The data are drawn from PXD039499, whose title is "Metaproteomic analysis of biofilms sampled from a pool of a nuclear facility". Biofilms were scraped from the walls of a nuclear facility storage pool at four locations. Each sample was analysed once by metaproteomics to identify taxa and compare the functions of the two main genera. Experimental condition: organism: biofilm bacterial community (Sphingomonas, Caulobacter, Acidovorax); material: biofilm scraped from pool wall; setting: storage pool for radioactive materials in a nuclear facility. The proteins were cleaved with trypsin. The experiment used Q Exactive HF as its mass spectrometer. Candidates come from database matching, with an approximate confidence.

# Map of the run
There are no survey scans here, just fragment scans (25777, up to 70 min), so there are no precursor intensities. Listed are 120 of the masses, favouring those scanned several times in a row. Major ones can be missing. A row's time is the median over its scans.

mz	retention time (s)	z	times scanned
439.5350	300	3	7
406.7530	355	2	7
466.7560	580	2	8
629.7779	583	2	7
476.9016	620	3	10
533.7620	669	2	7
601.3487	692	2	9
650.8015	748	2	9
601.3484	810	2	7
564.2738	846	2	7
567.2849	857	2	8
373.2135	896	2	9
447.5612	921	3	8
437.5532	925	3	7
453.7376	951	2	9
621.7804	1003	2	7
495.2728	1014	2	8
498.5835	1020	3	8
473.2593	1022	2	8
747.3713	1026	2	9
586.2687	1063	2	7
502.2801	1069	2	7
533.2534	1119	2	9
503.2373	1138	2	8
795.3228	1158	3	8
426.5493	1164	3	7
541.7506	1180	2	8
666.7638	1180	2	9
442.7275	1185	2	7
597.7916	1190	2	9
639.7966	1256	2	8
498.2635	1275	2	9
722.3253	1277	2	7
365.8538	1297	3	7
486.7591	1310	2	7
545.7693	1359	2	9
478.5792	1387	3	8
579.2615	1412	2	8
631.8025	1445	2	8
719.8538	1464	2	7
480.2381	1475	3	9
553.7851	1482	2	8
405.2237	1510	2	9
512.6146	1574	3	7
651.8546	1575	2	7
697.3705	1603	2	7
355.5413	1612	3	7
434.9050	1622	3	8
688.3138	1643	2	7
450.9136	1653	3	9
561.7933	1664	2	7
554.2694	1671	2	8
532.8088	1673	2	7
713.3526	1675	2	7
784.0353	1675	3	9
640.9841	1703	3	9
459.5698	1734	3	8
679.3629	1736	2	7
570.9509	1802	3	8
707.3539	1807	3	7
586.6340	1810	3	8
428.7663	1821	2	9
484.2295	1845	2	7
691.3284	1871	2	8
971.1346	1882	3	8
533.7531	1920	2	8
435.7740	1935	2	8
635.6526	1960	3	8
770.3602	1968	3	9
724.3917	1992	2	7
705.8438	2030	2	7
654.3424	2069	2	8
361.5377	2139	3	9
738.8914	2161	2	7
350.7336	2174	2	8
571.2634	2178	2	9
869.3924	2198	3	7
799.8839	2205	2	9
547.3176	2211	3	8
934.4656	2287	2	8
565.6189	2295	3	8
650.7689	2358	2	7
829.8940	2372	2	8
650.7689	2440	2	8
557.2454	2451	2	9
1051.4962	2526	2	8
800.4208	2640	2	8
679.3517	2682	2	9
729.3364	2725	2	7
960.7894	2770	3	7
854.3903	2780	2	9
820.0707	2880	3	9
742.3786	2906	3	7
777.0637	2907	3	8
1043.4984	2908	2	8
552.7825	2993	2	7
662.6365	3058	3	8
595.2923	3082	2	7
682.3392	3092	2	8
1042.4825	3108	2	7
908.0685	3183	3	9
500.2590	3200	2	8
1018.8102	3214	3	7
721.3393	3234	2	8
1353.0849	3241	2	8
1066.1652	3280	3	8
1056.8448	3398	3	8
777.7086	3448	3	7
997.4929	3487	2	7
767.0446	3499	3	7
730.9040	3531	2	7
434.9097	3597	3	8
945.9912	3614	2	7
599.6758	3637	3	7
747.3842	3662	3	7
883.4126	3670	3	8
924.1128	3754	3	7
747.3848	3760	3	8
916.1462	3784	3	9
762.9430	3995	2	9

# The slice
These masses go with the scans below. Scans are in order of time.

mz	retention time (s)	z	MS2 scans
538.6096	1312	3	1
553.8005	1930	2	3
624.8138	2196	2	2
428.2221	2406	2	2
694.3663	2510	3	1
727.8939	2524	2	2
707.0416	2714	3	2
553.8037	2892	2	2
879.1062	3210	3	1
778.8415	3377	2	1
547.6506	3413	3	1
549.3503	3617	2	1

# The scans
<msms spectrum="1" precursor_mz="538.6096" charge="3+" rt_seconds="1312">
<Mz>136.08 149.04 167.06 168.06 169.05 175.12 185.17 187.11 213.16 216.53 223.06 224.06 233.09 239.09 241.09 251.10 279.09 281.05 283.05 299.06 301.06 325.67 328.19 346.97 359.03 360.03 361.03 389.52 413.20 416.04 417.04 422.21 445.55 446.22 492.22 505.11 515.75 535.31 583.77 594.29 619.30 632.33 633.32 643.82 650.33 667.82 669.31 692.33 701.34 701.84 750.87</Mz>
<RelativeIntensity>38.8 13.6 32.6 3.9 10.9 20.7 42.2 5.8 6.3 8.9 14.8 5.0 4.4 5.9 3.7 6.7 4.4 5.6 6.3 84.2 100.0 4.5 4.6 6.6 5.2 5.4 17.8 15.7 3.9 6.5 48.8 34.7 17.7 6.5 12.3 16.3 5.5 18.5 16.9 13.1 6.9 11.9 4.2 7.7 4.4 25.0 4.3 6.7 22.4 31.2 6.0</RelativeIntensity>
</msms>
Peak assignments:
175.12  y1+ +R
535.31  y4+ +GRF
650.33  y5+ +D
325.67  y5++
594.29  y10++
643.82  y11++ +V
701.34  y12++ +D
750.87  y13++ +V
213.16  b2+ +LV
328.19  b3+ +D
632.33  y5-H2O+
692.33  y12-H2O++
185.17  a2+
701.84  y12++ isotope
Putative IDs: {"LVDVANNTHDGRFR": "very high"}

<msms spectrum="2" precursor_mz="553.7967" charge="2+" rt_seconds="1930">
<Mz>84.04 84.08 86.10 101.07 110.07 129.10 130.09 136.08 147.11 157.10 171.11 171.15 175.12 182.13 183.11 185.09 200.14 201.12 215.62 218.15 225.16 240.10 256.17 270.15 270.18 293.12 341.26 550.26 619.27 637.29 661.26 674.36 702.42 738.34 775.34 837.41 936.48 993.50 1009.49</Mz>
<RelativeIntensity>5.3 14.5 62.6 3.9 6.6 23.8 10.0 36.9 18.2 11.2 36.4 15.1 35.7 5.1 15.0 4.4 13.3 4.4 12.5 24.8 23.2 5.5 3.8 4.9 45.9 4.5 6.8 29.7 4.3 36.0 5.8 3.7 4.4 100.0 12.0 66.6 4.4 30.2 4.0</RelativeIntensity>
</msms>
Peak assignments:
175.12  y1+ +R
550.26  y4+ +PYD
637.29  y5+ +S
738.34  y6+ +T
837.41  y7+ +V
936.48  y8+ +V
993.50  y9+ +G
171.11  b2+ +IG
270.18  b3+ +V
619.27  y5-H2O+
129.10  internal GV-CO
157.10  internal GV
183.11  internal VT-H2O
185.09  internal SP
201.12  internal VT
256.17  internal GVV
86.10  imm L/I
136.08  imm Y
Putative IDs: {"IGVVTSPYDR": "very high"}

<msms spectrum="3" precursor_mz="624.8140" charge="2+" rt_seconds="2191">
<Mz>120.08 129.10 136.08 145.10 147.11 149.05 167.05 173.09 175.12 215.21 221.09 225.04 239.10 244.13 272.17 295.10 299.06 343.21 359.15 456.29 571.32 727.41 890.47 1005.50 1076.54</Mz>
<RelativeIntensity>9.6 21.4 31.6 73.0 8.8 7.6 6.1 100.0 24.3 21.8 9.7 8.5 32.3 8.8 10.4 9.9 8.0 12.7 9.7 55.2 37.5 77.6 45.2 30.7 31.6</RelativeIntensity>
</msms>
Peak assignments:
175.12  y1+ +R
272.17  y2+ +P
343.21  y3+ +A
456.29  y4+ +I
571.32  y5+ +D
727.41  y7+ +GV
890.47  y8+ +Y
1005.50  y9+ +D
1076.54  y10+ +A
173.09  b2+ +TA
244.13  b3+ +A
359.15  b4+ +D
145.10  a2+
136.08  imm Y
Putative IDs: {"TAADYGVDIAPR": "very high"}

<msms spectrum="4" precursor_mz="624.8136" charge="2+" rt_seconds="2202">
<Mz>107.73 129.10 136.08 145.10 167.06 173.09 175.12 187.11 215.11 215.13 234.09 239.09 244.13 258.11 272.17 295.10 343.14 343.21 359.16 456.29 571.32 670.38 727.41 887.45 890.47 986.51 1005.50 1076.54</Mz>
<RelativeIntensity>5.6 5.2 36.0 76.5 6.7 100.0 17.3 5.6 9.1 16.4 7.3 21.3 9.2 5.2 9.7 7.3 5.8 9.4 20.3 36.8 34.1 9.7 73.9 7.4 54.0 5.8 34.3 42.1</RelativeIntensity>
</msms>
The same precursor as scan 3 and at about the same time. Shared peaks include scan 3's y2+, y3+, y4+, y5+, y7+, y8+, y9+ and y10+.
Peak assignments:
175.12  y1+ +R
272.17  y2+ +P
343.21  y3+ +A
456.29  y4+ +I
571.32  y5+ +D
670.38  y6+ +V
727.41  y7+ +G
890.47  y8+ +Y
1005.50  y9+ +D
1076.54  y10+ +A
173.09  b2+ +TA
244.13  b3+ +A
359.16  b4+ +D
145.10  a2+
258.11  internal AAD
136.08  imm Y
Putative IDs: {"TAADYGVDIAPR": "very high"}

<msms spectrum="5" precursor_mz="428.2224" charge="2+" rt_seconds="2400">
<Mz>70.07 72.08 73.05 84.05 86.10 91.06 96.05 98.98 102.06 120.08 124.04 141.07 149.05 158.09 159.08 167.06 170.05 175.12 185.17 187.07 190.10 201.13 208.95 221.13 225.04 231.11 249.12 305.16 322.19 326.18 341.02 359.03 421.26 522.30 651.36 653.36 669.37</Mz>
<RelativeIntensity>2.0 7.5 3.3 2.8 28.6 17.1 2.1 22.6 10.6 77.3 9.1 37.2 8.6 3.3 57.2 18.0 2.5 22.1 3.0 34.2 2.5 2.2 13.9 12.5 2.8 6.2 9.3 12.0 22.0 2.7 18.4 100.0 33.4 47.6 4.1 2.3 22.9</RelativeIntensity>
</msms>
Peak assignments:
175.12  y1+ +R
322.19  y2+ +F
421.26  y3+ +V
522.30  y4+ +T
669.37  y5+ +F
187.07  b2+ +GE
158.09  y1-NH3+
305.16  y2-NH3+
651.36  y5-H2O+
326.18  y5-H2O++
159.08  a2+
221.13  internal FT-CO
231.11  internal FT-H2O
249.12  internal FT
72.08  imm V
84.05  imm E-H2O
102.06  imm E
120.08  imm F
Putative IDs: {"GEFTVFR": "very high"}

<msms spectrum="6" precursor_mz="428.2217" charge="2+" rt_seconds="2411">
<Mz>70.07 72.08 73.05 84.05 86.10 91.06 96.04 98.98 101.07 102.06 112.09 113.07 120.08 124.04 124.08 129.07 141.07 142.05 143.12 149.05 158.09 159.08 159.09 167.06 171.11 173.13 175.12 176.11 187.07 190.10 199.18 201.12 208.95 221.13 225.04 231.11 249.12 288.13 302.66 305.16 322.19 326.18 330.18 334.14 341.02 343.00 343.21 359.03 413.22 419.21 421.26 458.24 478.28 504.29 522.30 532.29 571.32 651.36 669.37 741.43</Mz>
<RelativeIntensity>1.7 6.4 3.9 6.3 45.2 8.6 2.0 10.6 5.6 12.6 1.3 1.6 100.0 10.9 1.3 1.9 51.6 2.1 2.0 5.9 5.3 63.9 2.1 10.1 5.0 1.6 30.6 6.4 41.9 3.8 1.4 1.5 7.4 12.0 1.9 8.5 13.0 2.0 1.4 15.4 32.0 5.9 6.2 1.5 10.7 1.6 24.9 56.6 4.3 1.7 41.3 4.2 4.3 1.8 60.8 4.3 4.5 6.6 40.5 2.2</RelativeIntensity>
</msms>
Same precursor as scan 5 and at about the same time. Shared peaks include that scan's b2+, y1+, y2+, y3+, y4+ and y5+.
Peak assignments:
175.12  y1+ +R
322.19  y2+ +F
421.26  y3+ +V
522.30  y4+ +T
669.37  y5+ +F
187.07  b2+ +GE
334.14  b3+ +F
158.09  y1-NH3+
305.16  y2-NH3+
504.29  y4-H2O+
651.36  y5-H2O+
326.18  y5-H2O++
159.08  a2+
419.21  p-H2O++
173.13  internal TV-CO
201.12  internal TV
221.13  internal FT-CO
231.11  internal FT-H2O
249.12  internal FT
72.08  imm V
84.05  imm E-H2O
102.06  imm E
112.09  imm R-NH3
120.08  imm F
Putative IDs: {"GEFTVFR": "very high"}

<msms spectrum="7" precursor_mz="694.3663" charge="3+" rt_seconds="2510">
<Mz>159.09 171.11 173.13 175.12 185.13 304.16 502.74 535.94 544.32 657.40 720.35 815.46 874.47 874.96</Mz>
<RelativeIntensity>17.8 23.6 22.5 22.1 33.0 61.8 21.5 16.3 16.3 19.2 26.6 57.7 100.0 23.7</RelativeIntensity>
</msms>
Peak assignments:
175.12  y1+ +R
544.32  y4+ +QIQ
657.40  y5+ +L
815.46  y7+ +SA
874.47  y14++
171.11  b2+ +IG
185.13  internal AL
159.09  imm W
Putative IDs: {"IGYPDKWKDYSALQIQR": "high"}

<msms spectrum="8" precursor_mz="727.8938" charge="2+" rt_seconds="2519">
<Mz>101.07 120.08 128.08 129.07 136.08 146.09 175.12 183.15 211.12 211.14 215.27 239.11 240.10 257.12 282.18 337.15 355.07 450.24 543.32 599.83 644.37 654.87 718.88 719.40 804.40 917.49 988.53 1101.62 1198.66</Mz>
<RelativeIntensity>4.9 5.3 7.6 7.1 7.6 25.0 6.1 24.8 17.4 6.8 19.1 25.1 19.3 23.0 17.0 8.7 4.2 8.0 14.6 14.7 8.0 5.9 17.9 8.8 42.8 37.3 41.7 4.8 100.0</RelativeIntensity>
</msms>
Peak assignments:
543.32  y5+
644.37  y6+ +T
804.40  y7+ +C(+57.02)
917.49  y8+ +L
988.53  y9+ +A
1101.62  y10+ +I
1198.66  y11+ +P
599.83  y11++
257.12  b2+ +QQ
239.11  b2-H2O+
240.10  b2-NH3+
337.15  b3-NH3+
450.24  b4-NH3+
101.07  a1+
718.88  p-H2O++
183.15  internal PI-CO
211.14  internal PI
282.18  internal PIA
Putative IDs: {"QQPIALC(+57.02)TPGVTR(+14.02)": "low"}

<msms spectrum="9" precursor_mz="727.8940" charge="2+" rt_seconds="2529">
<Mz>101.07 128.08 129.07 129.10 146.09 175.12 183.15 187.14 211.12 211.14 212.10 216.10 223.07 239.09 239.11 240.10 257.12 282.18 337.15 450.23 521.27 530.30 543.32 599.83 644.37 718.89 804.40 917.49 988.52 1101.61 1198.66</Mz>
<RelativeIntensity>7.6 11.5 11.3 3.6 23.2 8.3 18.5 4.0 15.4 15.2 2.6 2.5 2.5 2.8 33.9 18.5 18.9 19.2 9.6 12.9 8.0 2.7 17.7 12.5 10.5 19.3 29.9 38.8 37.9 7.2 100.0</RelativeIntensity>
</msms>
Peak assignments:
543.32  y5+
644.37  y6+ +T
804.40  y7+ +C(+57.02)
917.49  y8+ +L
988.52  y9+ +A
1101.61  y10+ +I
1198.66  y11+ +P
599.83  y11++
257.12  b2+ +QQ
239.11  b2-H2O+
240.10  b2-NH3+
337.15  b3-NH3+
450.23  b4-NH3+
521.27  b5-NH3+
101.07  a1+
718.89  p-H2O++
183.15  internal PI-CO
211.14  internal PI
282.18  internal PIA
Putative IDs: {"QQPIALC(+57.02)TPGVTR(+14.02)": "very low"}

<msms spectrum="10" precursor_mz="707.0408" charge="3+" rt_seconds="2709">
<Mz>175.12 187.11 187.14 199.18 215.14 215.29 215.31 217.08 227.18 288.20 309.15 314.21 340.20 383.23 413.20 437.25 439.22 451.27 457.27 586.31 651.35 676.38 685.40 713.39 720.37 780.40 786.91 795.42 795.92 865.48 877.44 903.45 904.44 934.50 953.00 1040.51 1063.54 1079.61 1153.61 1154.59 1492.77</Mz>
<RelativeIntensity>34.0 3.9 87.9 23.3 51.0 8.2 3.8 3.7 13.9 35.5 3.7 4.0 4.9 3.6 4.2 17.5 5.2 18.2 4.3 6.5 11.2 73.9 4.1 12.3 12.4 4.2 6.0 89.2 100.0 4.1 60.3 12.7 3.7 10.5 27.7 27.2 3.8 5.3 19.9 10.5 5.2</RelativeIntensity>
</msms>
Peak assignments:
175.12  y1+ +R
651.35  y5+
780.40  y6+ +E
877.44  y7+ +P
439.22  y7++
1040.51  y8+ +Y
1153.61  y9+ +L
1492.77  y12+ +PNK
795.42  y13++ +P
903.45  y15++ +SE
953.00  y16++ +V
215.14  b2+ +TL
314.21  b3+ +V
1079.61  b10+
786.91  y13-NH3++
383.23  b4-H2O+
187.14  a2+
187.11  internal VS
217.08  internal SE
340.20  internal PNK
413.20  internal VSEP
437.25  internal PPNK
713.39  internal PPNKLY
795.92  y13++ isotope
Putative IDs: {"TLVSEPPNKLYPETFVER": "very high"}

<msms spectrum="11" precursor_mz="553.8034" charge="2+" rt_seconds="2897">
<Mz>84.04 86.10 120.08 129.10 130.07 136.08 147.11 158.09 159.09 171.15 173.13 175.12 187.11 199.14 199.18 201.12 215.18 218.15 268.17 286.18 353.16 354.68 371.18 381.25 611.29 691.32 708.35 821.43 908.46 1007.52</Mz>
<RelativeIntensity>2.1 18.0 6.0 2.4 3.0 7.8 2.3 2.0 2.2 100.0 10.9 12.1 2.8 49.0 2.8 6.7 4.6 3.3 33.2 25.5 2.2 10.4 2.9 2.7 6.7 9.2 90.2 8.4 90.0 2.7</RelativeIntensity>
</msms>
Peak assignments:
175.12  y1+ +R
611.29  y4+ +SWY
708.35  y5+ +P
354.68  y5++
821.43  y6+ +L
908.46  y7+ +S
1007.52  y8+ +V
199.14  b2+ +VV
286.18  b3+ +S
158.09  y1-NH3+
691.32  y5-NH3+
268.17  b3-H2O+
381.25  b4-H2O+
171.15  a2+
173.13  internal SL-CO
187.11  internal VS
201.12  internal SL
86.10  imm L/I
136.08  imm Y
159.09  imm W
Putative IDs: {"VVSLPSWYR": "very high"}

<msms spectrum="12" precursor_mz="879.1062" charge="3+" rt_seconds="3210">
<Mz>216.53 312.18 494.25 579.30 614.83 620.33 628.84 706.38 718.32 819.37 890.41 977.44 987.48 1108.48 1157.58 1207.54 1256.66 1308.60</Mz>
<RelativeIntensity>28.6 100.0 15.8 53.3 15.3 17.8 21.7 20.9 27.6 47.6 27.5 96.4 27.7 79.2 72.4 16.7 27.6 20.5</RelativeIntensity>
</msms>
Peak assignments:
312.18  y2+ +HR
718.32  y6+
819.37  y7+ +T
890.41  y8+ +A
977.44  y9+ +S
1108.48  y10+ +M
1207.54  y11+ +V
1308.60  y12+ +T
987.48  b8+
494.25  b8++
1157.58  b10+ +LG
579.30  b10++
1256.66  b11+ +V
628.84  b11++
Putative IDs: {"RPYIVDDQLGVATVMSATGSFDHR": "high"}

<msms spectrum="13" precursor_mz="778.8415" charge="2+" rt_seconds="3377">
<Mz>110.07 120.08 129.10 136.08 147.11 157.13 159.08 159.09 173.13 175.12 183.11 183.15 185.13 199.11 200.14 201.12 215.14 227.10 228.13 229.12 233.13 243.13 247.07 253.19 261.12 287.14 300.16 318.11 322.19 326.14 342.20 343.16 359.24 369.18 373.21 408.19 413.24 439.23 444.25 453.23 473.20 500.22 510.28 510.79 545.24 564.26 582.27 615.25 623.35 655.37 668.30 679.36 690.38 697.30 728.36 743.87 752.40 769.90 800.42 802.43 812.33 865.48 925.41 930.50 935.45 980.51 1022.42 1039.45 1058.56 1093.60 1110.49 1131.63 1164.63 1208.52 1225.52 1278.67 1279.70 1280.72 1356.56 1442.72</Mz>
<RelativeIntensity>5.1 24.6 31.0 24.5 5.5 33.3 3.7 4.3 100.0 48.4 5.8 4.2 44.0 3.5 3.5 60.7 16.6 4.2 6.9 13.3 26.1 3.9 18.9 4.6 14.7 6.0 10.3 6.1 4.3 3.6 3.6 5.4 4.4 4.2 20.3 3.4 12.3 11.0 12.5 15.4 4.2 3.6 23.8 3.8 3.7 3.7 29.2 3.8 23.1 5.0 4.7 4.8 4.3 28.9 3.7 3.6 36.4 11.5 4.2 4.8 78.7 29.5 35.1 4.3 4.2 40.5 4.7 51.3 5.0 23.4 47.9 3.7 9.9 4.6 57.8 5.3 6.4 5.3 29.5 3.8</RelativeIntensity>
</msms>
Peak assignments:
175.12  y1+ +R
322.19  y2+ +F
453.23  y3+ +M
582.27  y4+ +E
697.30  y5+ +D
812.33  y6+ +D
925.41  y7+ +I
1039.45  y8+ +N
1110.49  y9+ +A
1225.52  y10+ +D
1356.56  y11+ +M
201.12  b2+ +SL
564.26  y4-H2O+
1022.42  y8-NH3+
183.11  b2-H2O+
500.22  b5-H2O+
615.25  b6-NH3+
173.13  a2+
200.14  internal NI-CO
228.13  internal NI
229.12  internal ID
247.07  internal MD
318.11  internal MDA
343.16  internal NID
120.08  imm F
Putative IDs: {"SLMDANIDDEMFR": "very high"}

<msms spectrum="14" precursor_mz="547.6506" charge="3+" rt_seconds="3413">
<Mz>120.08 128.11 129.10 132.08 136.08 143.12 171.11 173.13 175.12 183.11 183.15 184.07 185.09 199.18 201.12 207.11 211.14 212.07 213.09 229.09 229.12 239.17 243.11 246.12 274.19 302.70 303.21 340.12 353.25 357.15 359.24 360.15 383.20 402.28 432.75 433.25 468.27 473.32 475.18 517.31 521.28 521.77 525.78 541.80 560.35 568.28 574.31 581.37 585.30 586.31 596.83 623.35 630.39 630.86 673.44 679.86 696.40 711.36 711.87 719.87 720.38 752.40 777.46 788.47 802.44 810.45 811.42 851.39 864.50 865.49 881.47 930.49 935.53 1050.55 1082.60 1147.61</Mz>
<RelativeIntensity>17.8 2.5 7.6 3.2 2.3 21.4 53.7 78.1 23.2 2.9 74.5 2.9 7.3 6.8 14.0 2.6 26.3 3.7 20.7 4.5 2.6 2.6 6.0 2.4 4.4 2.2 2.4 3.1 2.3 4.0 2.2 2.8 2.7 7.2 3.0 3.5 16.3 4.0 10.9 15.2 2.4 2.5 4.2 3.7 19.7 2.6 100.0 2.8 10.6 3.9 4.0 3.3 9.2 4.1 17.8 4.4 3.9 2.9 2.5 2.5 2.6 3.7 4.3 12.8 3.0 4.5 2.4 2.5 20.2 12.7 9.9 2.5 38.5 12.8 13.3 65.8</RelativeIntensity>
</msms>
Peak assignments:
175.12  y1+ +R
303.21  y2+ +K
473.32  y4+ +GI
560.35  y5+ +S
673.44  y6+ +L
788.47  y7+ +D
935.53  y8+ +F
468.27  y8++
1050.55  y9+ +D
525.78  y9++
1147.61  y10+ +P
574.31  y10++
630.86  y11++ +I
171.11  b2+ +VA
143.12  a2+
183.15  internal LP-CO
185.09  internal PD-CO
211.14  internal LP
213.09  internal PD
229.12  internal DL
360.15  internal PDF
475.18  internal PDFD
120.08  imm F
Putative IDs: {"VALPIPDFDLSGIKR": "very high"}
Looks chimeric with: SLNNQFASFIDKVR (3+, m/z 546.96): b2+ 201.12, y2+ 274.19, y3+ 402.28, y4+ 517.31, y5+ 630.39, y6+ 777.46, y7+ 864.50, y9+ 1082.60

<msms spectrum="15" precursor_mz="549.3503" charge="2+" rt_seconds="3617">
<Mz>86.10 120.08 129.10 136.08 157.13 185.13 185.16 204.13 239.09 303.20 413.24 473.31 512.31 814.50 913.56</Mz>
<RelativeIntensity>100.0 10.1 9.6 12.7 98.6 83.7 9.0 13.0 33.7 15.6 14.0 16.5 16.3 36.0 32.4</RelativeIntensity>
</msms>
Peak assignments:
204.13  y2+ +GK
303.20  y3+ +V
473.31  y5+ +AV
814.50  y8+ +DLL
913.56  y9+ +V
185.13  b2+ +AL
512.31  b5+ +VDL
129.10  y1-H2O+
157.13  a2+
413.24  internal DLLA
86.10  imm L/I
Putative IDs: {"ALVDLLAVVGK": "very high"}

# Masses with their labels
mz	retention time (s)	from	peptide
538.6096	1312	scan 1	LVDVANNTHDGRFR
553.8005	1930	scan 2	IGVVTSPYDR
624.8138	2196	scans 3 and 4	TAADYGVDIAPR
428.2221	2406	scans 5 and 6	GEFTVFR
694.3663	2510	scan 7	IGYPDKWKDYSALQIQR
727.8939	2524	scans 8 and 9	QQPIALC(+57.02)TPGVTR(+14.02) (only a guess)
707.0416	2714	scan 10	TLVSEPPNKLYPETFVER
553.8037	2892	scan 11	VVSLPSWYR
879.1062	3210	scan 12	RPYIVDDQLGVATVMSATGSFDHR
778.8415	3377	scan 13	SLMDANIDDEMFR
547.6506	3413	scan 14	VALPIPDFDLSGIKR
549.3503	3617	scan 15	ALVDLLAVVGK